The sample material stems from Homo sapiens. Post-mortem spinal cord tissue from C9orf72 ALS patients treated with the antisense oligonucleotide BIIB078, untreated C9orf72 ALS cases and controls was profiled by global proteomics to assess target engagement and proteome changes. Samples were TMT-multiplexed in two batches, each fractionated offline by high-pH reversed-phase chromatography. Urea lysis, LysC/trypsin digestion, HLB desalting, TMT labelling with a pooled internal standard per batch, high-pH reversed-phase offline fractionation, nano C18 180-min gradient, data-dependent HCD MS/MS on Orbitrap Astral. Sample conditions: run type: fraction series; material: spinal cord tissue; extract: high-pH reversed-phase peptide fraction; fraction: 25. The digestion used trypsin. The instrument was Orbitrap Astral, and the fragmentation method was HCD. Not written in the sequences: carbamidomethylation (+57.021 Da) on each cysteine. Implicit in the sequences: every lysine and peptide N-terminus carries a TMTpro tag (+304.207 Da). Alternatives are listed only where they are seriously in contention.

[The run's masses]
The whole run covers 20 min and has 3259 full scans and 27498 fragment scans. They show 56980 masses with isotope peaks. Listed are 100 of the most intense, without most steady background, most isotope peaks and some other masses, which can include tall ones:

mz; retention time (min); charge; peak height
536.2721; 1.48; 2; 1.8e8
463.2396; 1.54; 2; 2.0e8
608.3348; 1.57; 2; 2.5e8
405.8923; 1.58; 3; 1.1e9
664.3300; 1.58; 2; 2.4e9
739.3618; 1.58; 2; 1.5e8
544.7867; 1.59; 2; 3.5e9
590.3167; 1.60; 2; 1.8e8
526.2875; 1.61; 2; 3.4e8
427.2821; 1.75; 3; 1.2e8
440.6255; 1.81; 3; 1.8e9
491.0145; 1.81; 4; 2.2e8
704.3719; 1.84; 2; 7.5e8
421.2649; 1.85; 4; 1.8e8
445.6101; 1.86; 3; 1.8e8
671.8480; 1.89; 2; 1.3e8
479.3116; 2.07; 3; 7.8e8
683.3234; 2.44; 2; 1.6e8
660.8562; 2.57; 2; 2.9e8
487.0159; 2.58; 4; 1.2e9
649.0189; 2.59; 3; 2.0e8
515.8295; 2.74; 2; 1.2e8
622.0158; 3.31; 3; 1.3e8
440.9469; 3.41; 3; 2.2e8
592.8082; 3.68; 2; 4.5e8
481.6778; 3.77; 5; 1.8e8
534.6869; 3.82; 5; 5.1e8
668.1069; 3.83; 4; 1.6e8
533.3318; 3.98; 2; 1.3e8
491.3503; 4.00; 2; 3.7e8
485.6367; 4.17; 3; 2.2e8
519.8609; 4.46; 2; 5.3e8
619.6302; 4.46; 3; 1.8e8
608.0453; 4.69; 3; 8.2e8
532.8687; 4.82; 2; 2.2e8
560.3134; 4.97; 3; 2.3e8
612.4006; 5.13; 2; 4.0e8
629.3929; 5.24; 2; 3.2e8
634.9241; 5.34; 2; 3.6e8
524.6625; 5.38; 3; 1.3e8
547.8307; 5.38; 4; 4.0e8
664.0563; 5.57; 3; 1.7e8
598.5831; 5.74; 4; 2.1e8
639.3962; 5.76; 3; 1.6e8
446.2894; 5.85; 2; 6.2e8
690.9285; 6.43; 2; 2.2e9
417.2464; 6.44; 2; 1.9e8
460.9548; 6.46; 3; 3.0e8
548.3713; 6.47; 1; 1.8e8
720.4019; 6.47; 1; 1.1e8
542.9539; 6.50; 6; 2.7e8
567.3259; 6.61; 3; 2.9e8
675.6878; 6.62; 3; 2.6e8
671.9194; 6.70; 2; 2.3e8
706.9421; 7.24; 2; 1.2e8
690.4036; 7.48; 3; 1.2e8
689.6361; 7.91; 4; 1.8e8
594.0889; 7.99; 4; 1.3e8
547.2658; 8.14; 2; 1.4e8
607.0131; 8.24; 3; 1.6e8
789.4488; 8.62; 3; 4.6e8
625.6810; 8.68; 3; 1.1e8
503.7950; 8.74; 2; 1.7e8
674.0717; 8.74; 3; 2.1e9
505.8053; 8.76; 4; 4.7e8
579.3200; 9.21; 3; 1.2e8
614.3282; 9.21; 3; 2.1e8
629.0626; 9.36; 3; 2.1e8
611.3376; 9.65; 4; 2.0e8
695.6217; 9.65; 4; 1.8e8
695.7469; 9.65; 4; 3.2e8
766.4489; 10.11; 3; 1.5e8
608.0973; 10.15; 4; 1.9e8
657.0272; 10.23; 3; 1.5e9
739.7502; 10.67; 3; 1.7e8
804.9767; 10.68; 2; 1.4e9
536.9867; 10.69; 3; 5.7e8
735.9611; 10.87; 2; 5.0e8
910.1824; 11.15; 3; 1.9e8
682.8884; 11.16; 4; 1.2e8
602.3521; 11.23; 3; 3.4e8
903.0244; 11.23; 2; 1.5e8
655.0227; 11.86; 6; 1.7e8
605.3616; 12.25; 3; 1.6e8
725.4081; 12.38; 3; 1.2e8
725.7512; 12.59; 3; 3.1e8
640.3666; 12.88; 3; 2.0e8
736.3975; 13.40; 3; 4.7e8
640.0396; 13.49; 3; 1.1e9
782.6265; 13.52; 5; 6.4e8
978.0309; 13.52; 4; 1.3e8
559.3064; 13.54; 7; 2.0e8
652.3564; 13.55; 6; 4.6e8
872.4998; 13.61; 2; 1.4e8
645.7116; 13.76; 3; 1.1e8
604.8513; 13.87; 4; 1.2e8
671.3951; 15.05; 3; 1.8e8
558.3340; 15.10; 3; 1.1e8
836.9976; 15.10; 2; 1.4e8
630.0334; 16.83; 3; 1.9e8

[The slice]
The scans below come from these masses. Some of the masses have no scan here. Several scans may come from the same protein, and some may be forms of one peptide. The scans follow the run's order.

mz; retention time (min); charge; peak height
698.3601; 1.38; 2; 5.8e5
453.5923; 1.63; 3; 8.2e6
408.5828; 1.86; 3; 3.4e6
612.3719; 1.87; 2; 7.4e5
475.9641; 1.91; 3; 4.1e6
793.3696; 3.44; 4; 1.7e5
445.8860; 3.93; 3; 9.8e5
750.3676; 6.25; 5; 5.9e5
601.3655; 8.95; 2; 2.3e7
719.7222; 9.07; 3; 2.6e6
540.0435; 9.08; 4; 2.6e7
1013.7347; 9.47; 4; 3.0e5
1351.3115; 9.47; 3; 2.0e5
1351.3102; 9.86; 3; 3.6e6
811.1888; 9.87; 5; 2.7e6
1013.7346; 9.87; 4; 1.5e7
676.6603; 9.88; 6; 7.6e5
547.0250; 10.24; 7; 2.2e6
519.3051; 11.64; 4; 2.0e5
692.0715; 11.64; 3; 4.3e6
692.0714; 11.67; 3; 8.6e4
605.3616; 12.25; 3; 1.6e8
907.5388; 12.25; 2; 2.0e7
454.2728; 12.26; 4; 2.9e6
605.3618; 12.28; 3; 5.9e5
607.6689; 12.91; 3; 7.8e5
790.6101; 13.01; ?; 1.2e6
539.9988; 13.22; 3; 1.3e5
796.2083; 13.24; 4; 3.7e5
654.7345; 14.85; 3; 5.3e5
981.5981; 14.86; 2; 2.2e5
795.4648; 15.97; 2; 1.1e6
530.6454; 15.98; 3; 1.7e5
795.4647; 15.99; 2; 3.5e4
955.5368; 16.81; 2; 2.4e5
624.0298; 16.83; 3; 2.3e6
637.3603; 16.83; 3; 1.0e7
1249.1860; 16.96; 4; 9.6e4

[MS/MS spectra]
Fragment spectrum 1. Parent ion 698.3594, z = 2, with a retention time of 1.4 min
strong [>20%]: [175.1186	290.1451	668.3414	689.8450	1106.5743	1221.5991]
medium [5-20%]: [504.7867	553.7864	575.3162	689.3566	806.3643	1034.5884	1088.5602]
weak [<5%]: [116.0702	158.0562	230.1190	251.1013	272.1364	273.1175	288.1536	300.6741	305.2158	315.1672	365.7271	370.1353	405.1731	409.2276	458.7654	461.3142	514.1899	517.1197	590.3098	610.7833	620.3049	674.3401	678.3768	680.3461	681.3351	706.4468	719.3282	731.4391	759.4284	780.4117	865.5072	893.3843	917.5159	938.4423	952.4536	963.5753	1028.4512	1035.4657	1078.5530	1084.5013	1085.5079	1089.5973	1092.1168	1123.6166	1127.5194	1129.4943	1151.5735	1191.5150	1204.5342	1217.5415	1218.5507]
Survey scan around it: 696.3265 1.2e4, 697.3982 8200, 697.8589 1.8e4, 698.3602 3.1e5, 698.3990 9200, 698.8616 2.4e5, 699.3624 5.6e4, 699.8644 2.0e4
Suggested sequence: RESVASGDDR [confident, 98%]
Explained peaks:
  175.1186 y1
  272.1364 y2-18
  273.1175 y2-17
  290.1451 y2
  305.2158 cleaved tag
  315.1672 VASG internal
  405.1731 y3
  458.7654 b6-18^2
  461.3142 b1
  553.7864 b8^2
  689.3566 p-18^2
  689.8450 p-17^2
  719.3282 y7
  759.4284 b4-17
  806.3643 y8
  1088.5602 b8-18
  1106.5743 b8
  1221.5991 b9

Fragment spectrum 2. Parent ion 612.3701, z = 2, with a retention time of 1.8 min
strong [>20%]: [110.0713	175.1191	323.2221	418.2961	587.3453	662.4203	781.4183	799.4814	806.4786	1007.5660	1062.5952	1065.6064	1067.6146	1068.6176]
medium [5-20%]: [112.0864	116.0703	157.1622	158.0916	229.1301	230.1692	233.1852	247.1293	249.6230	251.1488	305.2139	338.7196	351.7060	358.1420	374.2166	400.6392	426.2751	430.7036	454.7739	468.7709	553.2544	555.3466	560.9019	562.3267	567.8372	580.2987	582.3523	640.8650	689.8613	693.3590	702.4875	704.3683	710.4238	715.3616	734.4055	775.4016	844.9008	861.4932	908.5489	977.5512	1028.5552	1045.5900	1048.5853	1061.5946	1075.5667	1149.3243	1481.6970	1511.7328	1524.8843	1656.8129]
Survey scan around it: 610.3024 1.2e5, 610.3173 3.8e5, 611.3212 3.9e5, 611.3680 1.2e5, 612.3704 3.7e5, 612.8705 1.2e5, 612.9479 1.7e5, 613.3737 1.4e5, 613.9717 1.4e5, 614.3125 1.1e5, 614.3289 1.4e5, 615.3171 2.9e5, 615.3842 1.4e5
Suggested sequence: LLMHHIR [confident, 98%]
Explained peaks:
  110.0713 immonium H
  112.0864 immonium R-17
  158.0916 y1-17
  175.1191 y1
  305.2139 cleaved tag
  418.2961 b1
  468.7709 b5^2
  562.3267 y4
  662.4203 b3
  693.3590 y5
  799.4814 b4

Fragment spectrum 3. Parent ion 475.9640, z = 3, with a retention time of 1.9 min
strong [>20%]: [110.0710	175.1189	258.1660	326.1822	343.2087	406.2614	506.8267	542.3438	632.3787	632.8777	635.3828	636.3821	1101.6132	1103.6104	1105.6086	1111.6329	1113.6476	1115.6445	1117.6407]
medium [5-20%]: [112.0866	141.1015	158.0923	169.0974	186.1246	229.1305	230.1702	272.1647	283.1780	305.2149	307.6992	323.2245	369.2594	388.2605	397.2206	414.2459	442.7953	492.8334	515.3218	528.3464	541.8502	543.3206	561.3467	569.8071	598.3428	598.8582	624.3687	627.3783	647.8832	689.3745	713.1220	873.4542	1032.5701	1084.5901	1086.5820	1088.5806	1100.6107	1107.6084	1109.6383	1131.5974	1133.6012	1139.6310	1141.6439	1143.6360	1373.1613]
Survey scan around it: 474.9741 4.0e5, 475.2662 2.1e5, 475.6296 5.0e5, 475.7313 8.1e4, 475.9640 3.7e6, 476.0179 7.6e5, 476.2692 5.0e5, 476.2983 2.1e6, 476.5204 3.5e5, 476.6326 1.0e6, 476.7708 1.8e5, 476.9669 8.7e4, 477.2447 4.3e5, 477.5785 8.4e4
Suggested sequence: KFQAPAR [confident, 98%]
Explained peaks:
  112.0866 immonium R-17
  158.0923 y1-17
  175.1189 y1
  229.1305 y2-17
  305.2149 cleaved tag
  326.1822 y3-17
  343.2087 y3
  369.2594 b1^2
  397.2206 y4-17
  414.2459 y4
  442.7953 b2^2
  506.8267 b3^2
  542.3438 b4^2
  689.3745 y6

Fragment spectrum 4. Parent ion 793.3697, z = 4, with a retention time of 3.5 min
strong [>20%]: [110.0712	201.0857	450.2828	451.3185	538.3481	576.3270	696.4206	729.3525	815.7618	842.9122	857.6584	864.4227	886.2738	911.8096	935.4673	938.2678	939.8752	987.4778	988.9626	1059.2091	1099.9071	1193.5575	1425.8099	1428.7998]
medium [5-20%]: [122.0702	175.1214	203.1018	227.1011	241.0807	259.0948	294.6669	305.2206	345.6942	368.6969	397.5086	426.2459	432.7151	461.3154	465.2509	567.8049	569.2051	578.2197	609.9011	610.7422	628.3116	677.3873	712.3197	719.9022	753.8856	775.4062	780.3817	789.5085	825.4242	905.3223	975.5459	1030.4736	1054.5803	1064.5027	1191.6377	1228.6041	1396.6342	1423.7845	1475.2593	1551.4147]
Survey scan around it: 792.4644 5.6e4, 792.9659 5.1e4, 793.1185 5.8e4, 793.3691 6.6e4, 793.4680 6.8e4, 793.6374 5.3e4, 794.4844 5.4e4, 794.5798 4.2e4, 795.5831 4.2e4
Suggested sequence: AETEEAEEPEEDGEEHVCVSASK as its M+1 isotope [probable, 90%]
Explained peaks:
  110.0712 immonium H
  451.3185 y1
  538.3481 y2
  696.4206 y4
  753.8856 y11^2
  864.4227 b5
  935.4673 b6
  988.9626 y15^2
  1054.5803 y7
  1064.5027 b7
  1191.6377 y8
  1193.5575 b8

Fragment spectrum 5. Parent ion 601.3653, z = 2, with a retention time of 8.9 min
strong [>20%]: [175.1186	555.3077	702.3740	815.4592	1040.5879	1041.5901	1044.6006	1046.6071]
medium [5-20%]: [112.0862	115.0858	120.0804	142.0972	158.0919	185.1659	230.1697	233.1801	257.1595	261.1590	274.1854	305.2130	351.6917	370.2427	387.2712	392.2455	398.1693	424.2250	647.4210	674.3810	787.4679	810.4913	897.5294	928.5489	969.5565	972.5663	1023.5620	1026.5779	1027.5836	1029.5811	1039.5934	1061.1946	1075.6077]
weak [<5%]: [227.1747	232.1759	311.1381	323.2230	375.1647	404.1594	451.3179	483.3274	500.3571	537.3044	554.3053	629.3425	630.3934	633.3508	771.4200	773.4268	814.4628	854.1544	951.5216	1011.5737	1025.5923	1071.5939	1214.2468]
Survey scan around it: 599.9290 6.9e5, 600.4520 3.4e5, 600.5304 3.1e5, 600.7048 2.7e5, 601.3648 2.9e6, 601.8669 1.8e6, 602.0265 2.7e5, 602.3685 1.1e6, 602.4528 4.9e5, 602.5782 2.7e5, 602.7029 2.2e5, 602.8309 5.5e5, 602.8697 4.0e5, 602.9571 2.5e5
Suggested sequence: SYFLIVR [confident, 99%]
Explained peaks:
  112.0862 immonium R-17
  120.0804 immonium F
  158.0919 y1-17
  175.1186 y1
  227.1747 LI internal
  257.1595 y2-17
  261.1590 FL internal
  274.1854 y2
  305.2130 cleaved tag
  311.1381 YF internal
  370.2427 y3-17
  387.2712 y3
  392.2455 b1
  424.2250 YFL internal
  483.3274 y4-17
  500.3571 y4
  537.3044 b2-18
  555.3077 b2
  630.3934 y5-17
  647.4210 y5
  674.3810 a3
  702.3740 b3
  787.4679 a4
  810.4913 y6
  815.4592 b4
  928.5489 b5

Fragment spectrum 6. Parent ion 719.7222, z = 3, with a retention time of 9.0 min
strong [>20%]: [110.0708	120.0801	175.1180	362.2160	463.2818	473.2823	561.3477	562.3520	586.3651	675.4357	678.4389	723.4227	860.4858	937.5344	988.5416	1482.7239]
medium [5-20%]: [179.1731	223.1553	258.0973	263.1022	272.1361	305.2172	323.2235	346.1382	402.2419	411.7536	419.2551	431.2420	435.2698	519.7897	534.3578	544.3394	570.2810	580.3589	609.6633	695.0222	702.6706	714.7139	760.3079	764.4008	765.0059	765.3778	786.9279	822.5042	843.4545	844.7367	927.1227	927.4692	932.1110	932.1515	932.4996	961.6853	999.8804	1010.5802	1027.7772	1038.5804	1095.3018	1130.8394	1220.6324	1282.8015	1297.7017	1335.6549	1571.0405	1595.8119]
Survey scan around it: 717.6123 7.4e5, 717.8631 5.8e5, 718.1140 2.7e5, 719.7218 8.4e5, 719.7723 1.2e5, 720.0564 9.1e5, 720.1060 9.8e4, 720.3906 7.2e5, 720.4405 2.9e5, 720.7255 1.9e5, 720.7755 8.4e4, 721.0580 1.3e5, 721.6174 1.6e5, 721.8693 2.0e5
Suggested sequence: ASVLFDTMQHHLALNR [confident, 99%]
Explained peaks:
  110.0708 immonium H
  120.0801 immonium F
  175.1180 y1
  263.1022 FD internal
  272.1361 y2-17
  362.2160 y6^2
  402.2419 y3
  435.2698 HLAL internal
  463.2818 b2
  473.2823 y4
  534.3578 a3
  544.3394 b3-18
  562.3520 b3
  586.3651 y5
  675.4357 b4
  723.4227 y6
  822.5042 b5
  843.4545 y7-17
  860.4858 y7
  937.5344 b6
  988.5416 y8
  1010.5802 a7
  1038.5804 b7
  1220.6324 y10
  1335.6549 y11
  1482.7239 y12
  1595.8119 y13

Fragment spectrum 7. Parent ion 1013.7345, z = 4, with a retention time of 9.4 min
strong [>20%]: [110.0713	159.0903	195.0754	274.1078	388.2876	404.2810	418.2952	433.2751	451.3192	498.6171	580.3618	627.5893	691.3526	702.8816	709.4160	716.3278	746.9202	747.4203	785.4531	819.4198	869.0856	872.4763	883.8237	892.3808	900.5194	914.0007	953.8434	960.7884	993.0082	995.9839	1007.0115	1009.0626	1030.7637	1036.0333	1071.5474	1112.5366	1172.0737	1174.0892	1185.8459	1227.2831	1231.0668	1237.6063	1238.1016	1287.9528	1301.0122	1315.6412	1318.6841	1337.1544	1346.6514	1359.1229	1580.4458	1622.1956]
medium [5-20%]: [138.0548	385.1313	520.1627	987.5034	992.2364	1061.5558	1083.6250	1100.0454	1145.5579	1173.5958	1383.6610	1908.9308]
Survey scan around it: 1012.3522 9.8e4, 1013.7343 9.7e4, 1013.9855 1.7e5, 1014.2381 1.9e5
Suggested sequence: QGVDDIEKFEDEGAGFEESSETGDYEEK [confident, 99%]
Explained peaks:
  433.2751 b1
  451.3192 y1
  580.3618 y2
  709.4160 y3
  716.3278 y10-17^2
  747.4203 b8^2
  819.4198 b5
  872.4763 y4
  987.5034 y5
  1036.0333 b13^2
  1061.5558 b7
  1071.5474 b14^2
  1100.0454 b15^2
  1145.5579 y7
  1173.5958 b16^2
  1174.0892 b16^2+i
  1238.1016 b17^2
  1337.1544 b19-18^2

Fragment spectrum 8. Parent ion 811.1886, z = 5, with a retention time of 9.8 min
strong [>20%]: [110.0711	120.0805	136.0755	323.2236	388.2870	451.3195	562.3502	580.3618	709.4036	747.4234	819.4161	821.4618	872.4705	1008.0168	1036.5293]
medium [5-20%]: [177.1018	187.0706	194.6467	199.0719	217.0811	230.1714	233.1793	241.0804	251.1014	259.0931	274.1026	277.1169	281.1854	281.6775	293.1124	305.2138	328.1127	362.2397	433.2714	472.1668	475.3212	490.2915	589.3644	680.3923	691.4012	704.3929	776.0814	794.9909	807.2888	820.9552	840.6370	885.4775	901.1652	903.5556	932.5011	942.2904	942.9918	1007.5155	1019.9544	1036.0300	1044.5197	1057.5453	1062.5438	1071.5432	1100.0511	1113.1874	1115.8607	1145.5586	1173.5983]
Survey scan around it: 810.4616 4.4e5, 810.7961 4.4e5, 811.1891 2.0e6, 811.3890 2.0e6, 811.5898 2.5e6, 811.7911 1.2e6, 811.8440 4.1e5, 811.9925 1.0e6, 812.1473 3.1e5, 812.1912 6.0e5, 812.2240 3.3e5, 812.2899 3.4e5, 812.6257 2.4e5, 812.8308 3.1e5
Same neutral mass as scan 7, at another charge and at about the same time. Shared peaks include scan 7's b14^2, b15^2, b16^2, y1, y2, y3, y4 and y7.
Suggested sequence: QGVDDIEKFEDEGAGFEESSETGDYEEK [confident, 99%]
Explained peaks:
  120.0805 immonium F
  136.0755 immonium Y
  187.0706 EG internal
  199.0719 ES-18 internal
  217.0811 ES internal
  241.0804 EE-18 internal
  259.0931 EE internal
  274.1026 TGD internal
  277.1169 FE internal
  281.6775 y2-18^2
  293.1124 YE internal
  305.2138 cleaved tag
  433.2714 b1
  451.3195 y1
  490.2915 b2
  562.3502 y2-18
  580.3618 y2
  589.3644 b3
  691.4012 y3-18
  704.3929 b4
  709.4036 y3
  747.4234 b8^2
  819.4161 b5
  820.9552 b9^2
  821.4618 b9^2+i
  872.4705 y4
  885.4775 b10^2
  932.5011 b6
  942.9918 b11^2
  1007.5155 b12^2
  1008.0168 b12^2+i
  1019.9544 y16^2
  1036.0300 b13^2
  1036.5293 b13^2+i
  1044.5197 y6
  1062.5438 b14-18^2
  1071.5432 b14^2
  1100.0511 b15^2
  1145.5586 y7
  1173.5983 b16^2

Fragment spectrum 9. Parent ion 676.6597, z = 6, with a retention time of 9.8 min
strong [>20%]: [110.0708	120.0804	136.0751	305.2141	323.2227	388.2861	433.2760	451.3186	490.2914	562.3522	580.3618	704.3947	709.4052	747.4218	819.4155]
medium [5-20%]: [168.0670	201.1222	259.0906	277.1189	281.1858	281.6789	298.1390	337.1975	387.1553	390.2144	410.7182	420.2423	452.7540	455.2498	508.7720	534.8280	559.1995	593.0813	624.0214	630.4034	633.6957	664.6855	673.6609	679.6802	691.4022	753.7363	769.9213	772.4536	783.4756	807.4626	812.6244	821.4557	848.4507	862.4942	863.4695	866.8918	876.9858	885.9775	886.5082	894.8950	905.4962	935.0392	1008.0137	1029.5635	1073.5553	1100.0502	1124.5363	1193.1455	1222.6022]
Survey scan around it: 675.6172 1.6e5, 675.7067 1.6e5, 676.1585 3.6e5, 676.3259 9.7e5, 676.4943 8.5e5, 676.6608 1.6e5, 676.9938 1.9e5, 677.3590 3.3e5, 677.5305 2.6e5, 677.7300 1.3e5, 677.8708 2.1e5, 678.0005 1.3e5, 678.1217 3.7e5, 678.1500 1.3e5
Suggested sequence: QGVDDIEKFEDEGAGFEESSETGDYEEK as its M+3 isotope [probable, 90%]
Explained peaks:
  120.0804 immonium F
  136.0751 immonium Y
  259.0906 EE internal
  277.1189 FE internal
  281.6789 y2-18^2
  305.2141 cleaved tag
  433.2760 b1
  451.3186 y1
  490.2914 b2
  562.3522 y2-18
  580.3618 y2
  691.4022 y3-18
  704.3947 b4
  709.4052 y3
  747.4218 b8^2
  819.4155 b5
  876.9858 b10-17^2
  1100.0502 b15^2

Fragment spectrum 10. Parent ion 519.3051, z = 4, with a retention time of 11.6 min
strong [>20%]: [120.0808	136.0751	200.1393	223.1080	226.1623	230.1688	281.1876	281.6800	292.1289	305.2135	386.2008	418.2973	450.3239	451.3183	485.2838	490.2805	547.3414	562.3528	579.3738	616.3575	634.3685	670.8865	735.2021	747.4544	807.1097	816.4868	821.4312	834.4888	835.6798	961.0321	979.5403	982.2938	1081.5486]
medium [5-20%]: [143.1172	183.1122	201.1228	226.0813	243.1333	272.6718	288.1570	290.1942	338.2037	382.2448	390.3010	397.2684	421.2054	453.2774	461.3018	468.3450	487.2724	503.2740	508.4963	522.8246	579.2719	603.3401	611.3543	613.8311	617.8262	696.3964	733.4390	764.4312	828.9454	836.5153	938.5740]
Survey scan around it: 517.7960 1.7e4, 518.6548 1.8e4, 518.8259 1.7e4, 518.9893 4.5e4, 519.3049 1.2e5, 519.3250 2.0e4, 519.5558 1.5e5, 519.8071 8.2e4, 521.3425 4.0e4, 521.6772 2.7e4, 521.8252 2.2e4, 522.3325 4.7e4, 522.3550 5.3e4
Suggested sequence: LESLSYQLSGLQK [confident, 99%]
Explained peaks:
  136.0751 immonium Y
  183.1122 SL-18 internal
  201.1228 SL internal
  226.1623 y1^2
  281.6800 y2-17^2
  288.1570 SLS internal
  290.1942 y2^2
  292.1289 YQ internal
  305.2135 cleaved tag
  386.2008 QLSG internal
  390.3010 a1
  418.2973 b1
  451.3183 y1
  547.3414 b2
  562.3528 y2-17
  579.3738 y2
  616.3575 b3-18
  634.3685 b3
  747.4544 b4
  764.4312 y11^2
  816.4868 b5-18
  828.9454 y12^2
  834.4888 b5
  836.5153 y5
  979.5403 b6-18

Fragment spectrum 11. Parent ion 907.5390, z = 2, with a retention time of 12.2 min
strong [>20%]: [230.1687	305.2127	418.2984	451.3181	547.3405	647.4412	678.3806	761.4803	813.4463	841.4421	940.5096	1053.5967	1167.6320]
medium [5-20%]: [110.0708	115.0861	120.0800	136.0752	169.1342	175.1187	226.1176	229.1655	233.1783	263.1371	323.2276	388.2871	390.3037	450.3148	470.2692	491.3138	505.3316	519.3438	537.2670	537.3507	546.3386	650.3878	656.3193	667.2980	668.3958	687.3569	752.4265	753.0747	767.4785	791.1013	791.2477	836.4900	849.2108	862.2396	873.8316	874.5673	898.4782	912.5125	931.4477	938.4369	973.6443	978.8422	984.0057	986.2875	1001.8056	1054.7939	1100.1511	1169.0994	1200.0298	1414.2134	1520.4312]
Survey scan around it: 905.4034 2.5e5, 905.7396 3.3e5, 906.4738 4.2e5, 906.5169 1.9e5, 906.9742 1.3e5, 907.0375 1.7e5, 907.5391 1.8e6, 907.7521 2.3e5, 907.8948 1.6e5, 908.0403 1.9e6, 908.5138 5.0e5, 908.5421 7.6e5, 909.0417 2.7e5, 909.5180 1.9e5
Suggested sequence: LEMYVLNPVK [confident, 99%]
Explained peaks:
  136.0752 immonium Y
  263.1371 YV internal
  305.2127 cleaved tag
  390.3037 a1
  418.2984 b1
  451.3181 y1
  519.3438 a2
  547.3405 b2
  647.4412 y3
  650.3878 a3
  678.3806 b3
  761.4803 y4
  813.4463 a4
  841.4421 b4
  874.5673 y5
  912.5125 a5
  940.5096 b5
  973.6443 y6
  1053.5967 b6
  1167.6320 b7

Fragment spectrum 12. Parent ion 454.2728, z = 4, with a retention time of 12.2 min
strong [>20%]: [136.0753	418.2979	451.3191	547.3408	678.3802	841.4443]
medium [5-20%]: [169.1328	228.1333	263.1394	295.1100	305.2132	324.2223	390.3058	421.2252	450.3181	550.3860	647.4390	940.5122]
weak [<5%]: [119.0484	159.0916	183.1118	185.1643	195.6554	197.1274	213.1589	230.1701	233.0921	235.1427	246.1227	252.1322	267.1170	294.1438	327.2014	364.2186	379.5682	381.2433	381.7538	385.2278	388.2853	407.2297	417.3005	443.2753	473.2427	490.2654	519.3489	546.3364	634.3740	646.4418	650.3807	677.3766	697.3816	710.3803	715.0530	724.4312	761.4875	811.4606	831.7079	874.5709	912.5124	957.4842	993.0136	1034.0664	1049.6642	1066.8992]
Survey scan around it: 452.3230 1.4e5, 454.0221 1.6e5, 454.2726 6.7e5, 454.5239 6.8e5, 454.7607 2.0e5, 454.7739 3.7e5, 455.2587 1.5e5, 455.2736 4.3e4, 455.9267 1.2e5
Same neutral mass as scan 11, in a different charge state and at about the same time. Recurring here: scan 11's b2, b3, b4, b5, y1, y3, y4 and y5.
Suggested sequence: LEMYVLNPVK [confident, 99%]
Explained peaks:
  136.0753 immonium Y
  169.1328 PV-28 internal
  185.1643 VL-28 internal
  197.1274 PV internal
  213.1589 VL internal
  228.1333 LN internal
  235.1427 YV-28 internal
  263.1394 YV internal
  267.1170 MY-28 internal
  295.1100 MY internal
  305.2132 cleaved tag
  324.2223 y3^2
  327.2014 VLN internal
  381.2433 y4^2
  390.3058 a1
  418.2979 b1
  451.3191 y1
  490.2654 YVLN internal
  519.3489 a2
  547.3408 b2
  550.3860 y2
  634.3740 y8^2
  647.4390 y3
  650.3807 a3
  678.3802 b3
  761.4875 y4
  841.4443 b4
  874.5709 y5
  912.5124 a5
  940.5122 b5

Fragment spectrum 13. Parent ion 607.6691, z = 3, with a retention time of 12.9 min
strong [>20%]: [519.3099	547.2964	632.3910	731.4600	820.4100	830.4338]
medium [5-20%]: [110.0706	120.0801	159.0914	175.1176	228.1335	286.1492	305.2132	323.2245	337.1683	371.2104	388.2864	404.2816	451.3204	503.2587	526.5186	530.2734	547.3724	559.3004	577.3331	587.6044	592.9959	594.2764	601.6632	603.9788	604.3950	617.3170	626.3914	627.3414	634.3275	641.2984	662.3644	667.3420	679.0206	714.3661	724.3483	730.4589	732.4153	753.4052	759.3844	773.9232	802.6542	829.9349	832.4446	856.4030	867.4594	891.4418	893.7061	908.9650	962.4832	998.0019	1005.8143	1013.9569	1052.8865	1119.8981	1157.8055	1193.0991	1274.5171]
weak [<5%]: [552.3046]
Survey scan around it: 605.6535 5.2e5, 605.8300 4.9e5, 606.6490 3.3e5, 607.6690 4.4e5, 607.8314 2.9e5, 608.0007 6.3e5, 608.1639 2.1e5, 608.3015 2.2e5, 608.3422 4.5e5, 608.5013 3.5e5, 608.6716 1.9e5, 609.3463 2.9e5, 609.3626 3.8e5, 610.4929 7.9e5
Suggested sequence: VDIVQAAWSPFQR [confident, 99%]
Explained peaks:
  120.0801 immonium F
  159.0914 immonium W
  175.1176 y1
  228.1335 VQ internal
  286.1492 y2-17
  305.2132 cleaved tag
  404.2816 b1
  519.3099 b2
  530.2734 y4-17
  547.2964 y4
  601.6632 p-18^3
  604.3950 a3
  632.3910 b3
  634.3275 y5
  731.4600 b4
  820.4100 y6
  891.4418 y7
  962.4832 y8

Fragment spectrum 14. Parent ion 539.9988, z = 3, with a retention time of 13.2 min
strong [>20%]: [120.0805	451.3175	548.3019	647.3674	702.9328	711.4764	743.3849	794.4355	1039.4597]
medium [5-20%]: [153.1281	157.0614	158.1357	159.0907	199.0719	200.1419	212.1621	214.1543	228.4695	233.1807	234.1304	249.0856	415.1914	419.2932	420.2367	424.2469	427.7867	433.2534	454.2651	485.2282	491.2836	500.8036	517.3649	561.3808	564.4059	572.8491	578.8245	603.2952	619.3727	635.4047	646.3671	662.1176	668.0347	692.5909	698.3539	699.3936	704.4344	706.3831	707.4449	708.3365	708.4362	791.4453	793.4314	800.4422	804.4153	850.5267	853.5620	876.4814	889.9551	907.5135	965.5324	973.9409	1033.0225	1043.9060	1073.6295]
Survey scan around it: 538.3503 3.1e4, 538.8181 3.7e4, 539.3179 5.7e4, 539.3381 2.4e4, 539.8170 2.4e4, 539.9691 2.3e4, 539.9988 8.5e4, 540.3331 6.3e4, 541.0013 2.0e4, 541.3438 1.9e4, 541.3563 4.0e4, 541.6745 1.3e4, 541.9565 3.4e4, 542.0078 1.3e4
Suggested sequence: DQVFIFLK [confident, 99%]
Explained peaks:
  120.0805 immonium F
  420.2367 b1
  451.3175 y1
  548.3019 b2
  564.4059 y2
  619.3727 a3
  647.3674 b3
  711.4764 y3
  794.4355 b4
  907.5135 b5

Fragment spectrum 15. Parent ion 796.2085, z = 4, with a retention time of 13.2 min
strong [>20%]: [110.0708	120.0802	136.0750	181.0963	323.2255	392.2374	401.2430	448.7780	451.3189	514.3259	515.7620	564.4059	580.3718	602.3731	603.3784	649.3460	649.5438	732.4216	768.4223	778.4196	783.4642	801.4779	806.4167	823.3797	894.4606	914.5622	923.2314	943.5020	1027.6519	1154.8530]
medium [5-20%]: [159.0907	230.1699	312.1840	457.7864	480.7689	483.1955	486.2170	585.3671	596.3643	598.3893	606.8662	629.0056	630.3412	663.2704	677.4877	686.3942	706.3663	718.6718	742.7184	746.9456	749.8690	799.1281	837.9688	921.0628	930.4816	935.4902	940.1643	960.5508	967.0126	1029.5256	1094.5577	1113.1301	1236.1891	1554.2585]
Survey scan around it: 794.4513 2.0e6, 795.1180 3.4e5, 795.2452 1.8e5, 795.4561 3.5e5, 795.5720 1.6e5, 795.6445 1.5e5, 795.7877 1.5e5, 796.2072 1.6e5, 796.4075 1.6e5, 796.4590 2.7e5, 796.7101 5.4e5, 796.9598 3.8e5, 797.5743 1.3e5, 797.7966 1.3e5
Suggested sequence: IGQPTLLLYVDAGPETM[Oxidation]TQRLLK [probable, 90%]
Explained peaks:
  136.0750 immonium Y
  451.3189 y1
  564.4059 y2
  585.3671 b3-18
  596.3643 y7-18^2
  603.3784 b3
  677.4877 y3
  783.4642 b5-18
  801.4779 b5
  914.5622 b6
  1027.6519 b7

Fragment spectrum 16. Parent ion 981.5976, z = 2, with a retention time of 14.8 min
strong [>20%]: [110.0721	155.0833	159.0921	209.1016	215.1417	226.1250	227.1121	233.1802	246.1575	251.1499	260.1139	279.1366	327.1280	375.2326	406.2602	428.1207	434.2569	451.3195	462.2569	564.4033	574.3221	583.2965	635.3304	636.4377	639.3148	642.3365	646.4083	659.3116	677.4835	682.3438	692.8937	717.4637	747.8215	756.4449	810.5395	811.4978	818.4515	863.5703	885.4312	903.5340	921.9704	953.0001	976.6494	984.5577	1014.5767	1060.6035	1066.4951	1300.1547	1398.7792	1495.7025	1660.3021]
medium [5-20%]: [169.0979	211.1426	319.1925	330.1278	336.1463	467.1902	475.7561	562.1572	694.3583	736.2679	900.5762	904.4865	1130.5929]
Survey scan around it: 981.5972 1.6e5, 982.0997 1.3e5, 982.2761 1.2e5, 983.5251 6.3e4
Suggested sequence: ELVDGAPLWLLK [confident, 99%]
Explained peaks:
  159.0921 immonium W
  406.2602 a1
  434.2569 b1
  451.3195 y1
  564.4033 y2
  646.4083 b3
  677.4835 y3
  818.4515 b5
  863.5703 y4
  976.6494 y5
  1398.7792 b10

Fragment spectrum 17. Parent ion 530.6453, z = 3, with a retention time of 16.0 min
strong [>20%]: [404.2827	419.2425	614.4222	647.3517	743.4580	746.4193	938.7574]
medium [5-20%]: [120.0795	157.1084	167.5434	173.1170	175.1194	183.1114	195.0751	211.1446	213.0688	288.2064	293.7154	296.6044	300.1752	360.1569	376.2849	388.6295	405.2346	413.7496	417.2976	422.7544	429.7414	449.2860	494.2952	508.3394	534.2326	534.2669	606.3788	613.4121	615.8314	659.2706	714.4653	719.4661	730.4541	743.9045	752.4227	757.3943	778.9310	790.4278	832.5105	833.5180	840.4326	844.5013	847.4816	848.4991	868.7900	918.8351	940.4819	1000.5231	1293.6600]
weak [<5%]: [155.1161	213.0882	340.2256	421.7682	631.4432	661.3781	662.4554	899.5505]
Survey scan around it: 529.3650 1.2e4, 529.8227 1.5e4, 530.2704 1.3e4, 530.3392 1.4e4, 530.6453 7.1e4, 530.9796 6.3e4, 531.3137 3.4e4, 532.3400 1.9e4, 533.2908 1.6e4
Suggested sequence: VPLETVLDMLR [confident, 99%]
Explained peaks:
  157.1084 y1-18
  175.1194 y1
  211.1446 PL internal
  288.2064 y2
  360.1569 LDM internal
  376.2849 a1
  404.2827 b1
  419.2425 y3
  534.2669 y4
  614.4222 b3
  647.3517 y5
  743.4580 b4
  746.4193 y6
  844.5013 b5
  847.4816 y7

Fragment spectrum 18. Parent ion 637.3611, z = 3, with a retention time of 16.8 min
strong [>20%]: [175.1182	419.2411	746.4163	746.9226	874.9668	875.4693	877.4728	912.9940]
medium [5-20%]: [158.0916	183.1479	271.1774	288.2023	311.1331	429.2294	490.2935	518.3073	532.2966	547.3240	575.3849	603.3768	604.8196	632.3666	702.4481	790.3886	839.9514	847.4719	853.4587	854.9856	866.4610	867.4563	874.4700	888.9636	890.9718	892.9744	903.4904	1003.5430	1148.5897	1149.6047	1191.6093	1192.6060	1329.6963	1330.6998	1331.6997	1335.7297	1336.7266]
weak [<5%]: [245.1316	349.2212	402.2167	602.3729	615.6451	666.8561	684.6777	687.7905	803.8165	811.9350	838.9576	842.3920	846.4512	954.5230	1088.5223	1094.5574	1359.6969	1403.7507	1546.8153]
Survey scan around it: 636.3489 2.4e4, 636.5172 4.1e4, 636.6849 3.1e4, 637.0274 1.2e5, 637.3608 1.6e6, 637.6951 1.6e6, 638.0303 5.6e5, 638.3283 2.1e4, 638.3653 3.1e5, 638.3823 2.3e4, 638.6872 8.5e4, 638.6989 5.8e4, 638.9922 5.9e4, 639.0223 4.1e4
Compared with scan 17, this peptide measures about 320.15 Da heavier. Shared peaks include that scan's y1, y2, y3, y6 and y7.
Suggested sequence: GQLVPLETVLDMLR with a sodium ion in place of a proton (+21.982 Da); the site is not settled [probable, 90%]
Explained peaks:
  158.0916 y1-17
  175.1182 y1
  271.1774 y2-17
  288.2023 y2
  402.2167 y3-17
  419.2411 y3
  490.2935 b2
  575.3849 a3
  603.3768 b3
  604.8196 y10^2
  702.4481 b4
  746.4163 y6
  847.4719 y7
  1094.5574 y9-17
  1191.6093 y10-17
  1192.6060 y10-17+i
  1403.7507 y12-17

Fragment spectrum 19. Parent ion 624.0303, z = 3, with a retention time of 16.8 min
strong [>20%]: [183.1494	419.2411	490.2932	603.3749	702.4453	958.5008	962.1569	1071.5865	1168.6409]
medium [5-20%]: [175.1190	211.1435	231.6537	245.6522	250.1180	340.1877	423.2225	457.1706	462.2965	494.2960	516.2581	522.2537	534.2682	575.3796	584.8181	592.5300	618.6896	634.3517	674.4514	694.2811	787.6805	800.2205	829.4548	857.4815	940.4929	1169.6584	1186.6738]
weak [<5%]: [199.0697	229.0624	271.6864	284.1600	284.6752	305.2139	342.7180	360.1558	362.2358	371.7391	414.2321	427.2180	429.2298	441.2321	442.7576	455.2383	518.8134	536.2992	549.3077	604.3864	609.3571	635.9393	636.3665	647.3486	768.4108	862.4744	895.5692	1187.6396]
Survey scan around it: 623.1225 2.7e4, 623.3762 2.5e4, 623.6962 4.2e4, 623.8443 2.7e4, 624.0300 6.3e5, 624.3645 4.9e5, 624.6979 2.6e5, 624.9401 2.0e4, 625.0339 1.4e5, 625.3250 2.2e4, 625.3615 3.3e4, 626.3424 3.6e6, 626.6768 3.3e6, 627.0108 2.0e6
Suggested sequence: no confident match

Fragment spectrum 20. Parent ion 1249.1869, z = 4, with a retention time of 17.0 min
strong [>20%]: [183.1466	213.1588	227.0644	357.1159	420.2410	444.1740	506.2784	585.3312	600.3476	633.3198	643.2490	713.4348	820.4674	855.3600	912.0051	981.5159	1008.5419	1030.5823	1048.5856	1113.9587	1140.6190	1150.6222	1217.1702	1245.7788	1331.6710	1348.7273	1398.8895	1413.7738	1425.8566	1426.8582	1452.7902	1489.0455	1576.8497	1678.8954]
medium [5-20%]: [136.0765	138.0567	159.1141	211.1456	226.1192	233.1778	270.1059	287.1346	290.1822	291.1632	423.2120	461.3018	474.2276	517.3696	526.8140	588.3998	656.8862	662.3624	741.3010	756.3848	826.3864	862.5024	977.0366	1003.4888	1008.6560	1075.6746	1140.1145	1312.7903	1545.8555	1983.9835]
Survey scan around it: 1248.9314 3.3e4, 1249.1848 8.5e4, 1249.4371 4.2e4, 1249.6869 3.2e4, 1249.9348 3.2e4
Suggested sequence: DKAEFILPN[Deamidated]GQEVDLPISYLTSVSSLIVWHPANPAEK as its M+2 isotope [probable, 85%]; else DKAEFILPNGQ[Deamidated]EVDLPISYLTSVSSLIVWHPANPAEK as its M+2 isotope [unlikely, 5%]
Explained peaks for the first candidate:
  136.0765 immonium Y
  270.1059 PN[Deamidated]G internal
  420.2410 b1
  423.2120 VWH internal
  526.8140 b4^2
  600.3476 b5^2
  656.8862 b6^2
  713.4348 b7^2
  862.5024 y5
  912.0051 b11^2
  1030.5823 y7
  1140.1145 b15^2
  1140.6190 b15^2+i
  1150.6222 y8-17
  1312.7903 b6
  1348.7273 y22-17^2
  1413.7738 y23^2
  1425.8566 b7
  1426.8582 b7+i
  1452.7902 y10
  1576.8497 y26-17^2

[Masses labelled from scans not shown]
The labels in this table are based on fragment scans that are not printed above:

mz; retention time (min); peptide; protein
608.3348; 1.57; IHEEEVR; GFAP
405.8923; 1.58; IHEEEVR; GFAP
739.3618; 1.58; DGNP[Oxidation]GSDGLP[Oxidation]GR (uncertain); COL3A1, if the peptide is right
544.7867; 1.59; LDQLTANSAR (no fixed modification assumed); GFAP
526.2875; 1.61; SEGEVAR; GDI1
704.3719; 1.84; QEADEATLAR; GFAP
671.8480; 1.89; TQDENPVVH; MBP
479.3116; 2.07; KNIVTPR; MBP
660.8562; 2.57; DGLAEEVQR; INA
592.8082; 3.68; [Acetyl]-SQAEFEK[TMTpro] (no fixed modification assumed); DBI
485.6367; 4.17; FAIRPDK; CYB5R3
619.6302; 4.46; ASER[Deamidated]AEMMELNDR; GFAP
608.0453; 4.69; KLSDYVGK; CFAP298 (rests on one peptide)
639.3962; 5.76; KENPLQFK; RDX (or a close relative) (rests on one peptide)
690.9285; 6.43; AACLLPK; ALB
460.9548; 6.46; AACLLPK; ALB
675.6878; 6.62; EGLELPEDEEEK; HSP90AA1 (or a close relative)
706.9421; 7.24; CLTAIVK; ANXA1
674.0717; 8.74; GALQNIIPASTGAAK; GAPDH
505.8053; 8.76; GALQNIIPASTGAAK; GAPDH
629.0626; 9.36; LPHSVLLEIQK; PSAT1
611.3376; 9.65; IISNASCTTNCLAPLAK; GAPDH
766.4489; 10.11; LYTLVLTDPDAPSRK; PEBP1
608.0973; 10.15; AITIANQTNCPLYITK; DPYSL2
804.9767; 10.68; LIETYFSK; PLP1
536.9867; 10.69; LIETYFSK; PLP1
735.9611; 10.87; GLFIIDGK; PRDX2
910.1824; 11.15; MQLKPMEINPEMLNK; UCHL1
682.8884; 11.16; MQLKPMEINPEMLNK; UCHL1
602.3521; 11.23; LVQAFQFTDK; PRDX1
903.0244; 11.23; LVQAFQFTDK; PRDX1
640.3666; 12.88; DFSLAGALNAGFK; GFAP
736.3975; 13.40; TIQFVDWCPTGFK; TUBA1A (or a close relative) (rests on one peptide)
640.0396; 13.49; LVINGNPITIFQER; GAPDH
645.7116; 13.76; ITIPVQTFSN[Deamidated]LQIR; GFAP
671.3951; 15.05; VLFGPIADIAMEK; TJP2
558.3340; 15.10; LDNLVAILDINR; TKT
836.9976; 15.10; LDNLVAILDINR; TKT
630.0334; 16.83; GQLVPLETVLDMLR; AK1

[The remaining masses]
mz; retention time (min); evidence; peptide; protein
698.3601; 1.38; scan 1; RESVASGDDR; MAP1B
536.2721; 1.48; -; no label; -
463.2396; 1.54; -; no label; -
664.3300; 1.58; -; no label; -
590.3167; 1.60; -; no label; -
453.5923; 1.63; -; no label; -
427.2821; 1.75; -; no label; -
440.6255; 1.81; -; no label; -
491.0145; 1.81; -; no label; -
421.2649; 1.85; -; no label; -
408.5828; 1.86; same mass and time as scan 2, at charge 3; LLMHHIR; DNM1L
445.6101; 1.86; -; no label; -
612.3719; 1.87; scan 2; LLMHHIR; DNM1L
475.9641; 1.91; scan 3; KFQAPAR; LIMA1
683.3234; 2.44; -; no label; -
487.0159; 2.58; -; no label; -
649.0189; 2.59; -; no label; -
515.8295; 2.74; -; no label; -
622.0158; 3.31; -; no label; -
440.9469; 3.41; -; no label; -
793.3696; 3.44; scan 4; AETEEAEEPEEDGEEHVCVSASK as its M+1 isotope; MAP1B
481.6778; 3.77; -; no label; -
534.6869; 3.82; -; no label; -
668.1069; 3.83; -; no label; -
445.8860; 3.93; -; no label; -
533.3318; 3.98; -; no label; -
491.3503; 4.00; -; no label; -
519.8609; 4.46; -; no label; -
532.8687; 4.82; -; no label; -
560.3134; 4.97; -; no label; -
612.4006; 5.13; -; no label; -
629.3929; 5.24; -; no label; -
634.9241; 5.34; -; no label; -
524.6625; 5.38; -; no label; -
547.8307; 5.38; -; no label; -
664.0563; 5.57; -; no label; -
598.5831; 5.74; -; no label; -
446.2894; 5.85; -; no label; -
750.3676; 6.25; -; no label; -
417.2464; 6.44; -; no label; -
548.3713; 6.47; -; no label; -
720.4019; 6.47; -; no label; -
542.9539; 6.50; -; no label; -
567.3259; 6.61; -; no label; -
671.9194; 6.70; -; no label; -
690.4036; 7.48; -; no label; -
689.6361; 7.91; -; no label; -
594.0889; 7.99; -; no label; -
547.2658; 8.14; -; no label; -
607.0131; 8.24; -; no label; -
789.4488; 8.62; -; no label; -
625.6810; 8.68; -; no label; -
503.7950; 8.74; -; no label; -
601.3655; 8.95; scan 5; SYFLIVR; DNM1L
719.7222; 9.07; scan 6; ASVLFDTMQHHLALNR; MAP1B
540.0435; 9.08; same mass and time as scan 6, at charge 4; ASVLFDTMQHHLALNR; MAP1B
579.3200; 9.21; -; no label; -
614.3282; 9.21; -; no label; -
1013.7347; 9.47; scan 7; QGVDDIEKFEDEGAGFEESSETGDYEEK; MAP1B
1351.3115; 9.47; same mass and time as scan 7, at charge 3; QGVDDIEKFEDEGAGFEESSETGDYEEK; MAP1B
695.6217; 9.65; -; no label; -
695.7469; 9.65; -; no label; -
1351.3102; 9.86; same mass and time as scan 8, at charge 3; QGVDDIEKFEDEGAGFEESSETGDYEEK; MAP1B
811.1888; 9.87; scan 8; QGVDDIEKFEDEGAGFEESSETGDYEEK; MAP1B
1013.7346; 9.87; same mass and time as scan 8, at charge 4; QGVDDIEKFEDEGAGFEESSETGDYEEK; MAP1B
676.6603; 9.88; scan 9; QGVDDIEKFEDEGAGFEESSETGDYEEK as its M+3 isotope; MAP1B
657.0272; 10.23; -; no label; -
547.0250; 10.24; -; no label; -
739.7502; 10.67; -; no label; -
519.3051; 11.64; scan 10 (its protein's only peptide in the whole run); LESLSYQLSGLQK; LMNB2 (rests on one peptide)
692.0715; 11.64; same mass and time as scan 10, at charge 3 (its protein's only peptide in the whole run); LESLSYQLSGLQK; LMNB2 (rests on one peptide)
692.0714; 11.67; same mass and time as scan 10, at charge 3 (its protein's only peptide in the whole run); LESLSYQLSGLQK; LMNB2 (rests on one peptide)
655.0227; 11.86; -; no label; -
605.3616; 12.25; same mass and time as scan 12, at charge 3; LEMYVLNPVK; MAP1B
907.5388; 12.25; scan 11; LEMYVLNPVK; MAP1B
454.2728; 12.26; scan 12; LEMYVLNPVK; MAP1B
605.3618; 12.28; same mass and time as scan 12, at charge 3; LEMYVLNPVK; MAP1B
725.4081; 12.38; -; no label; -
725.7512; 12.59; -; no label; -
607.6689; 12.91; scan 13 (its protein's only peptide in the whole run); VDIVQAAWSPFQR; GGCX (rests on one peptide)
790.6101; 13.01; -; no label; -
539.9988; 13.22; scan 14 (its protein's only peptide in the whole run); DQVFIFLK; GTF3C1 (rests on one peptide)
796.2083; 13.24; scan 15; IGQPTLLLYVDAGPETM[Oxidation]TQRLLK; AK1
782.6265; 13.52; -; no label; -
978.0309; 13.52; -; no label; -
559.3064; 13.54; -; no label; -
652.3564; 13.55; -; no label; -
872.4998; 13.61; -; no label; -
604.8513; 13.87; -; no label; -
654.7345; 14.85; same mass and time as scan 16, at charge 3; ELVDGAPLWLLK; FBXO2
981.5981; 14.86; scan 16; ELVDGAPLWLLK; FBXO2
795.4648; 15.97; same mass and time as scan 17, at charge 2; VPLETVLDMLR; AK1
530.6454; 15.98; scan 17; VPLETVLDMLR; AK1
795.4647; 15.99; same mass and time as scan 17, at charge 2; VPLETVLDMLR; AK1
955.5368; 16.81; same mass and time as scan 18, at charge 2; GQLVPLETVLDMLR with a sodium ion in place of a proton (+21.982 Da) (unlocalised); AK1
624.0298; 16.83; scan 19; no label; -
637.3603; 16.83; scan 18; GQLVPLETVLDMLR + a sodium ion in place of a proton (+21.982 Da) (site open); AK1
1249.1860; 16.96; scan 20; DKAEFILPN[Deamidated]GQEVDLPISYLTSVSSLIVWHPANPAEK as its M+2 isotope; MAP1B

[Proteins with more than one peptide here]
- Scans 1, 4, 6, 7, 8, 9, 11, 12 and 20: 6 peptides of Microtubule-associated protein 1B (MAP1B, P46821). These scans cover residues 420-429, 447-483, 918-968, 990-999 and 1834-1849 of its 2468 residues.
- Scans 2 and 5: 2 peptides of Dynamin-1-like protein (DNM1L, O00429). These scans cover residues 292-298 and 653-659 of its 736 residues.
- Scans 15, 17 and 18: 3 peptides of Adenylate kinase isoenzyme 1 (AK1, P00568). These scans cover residues 64-77 and 109-131 of its 194 residues.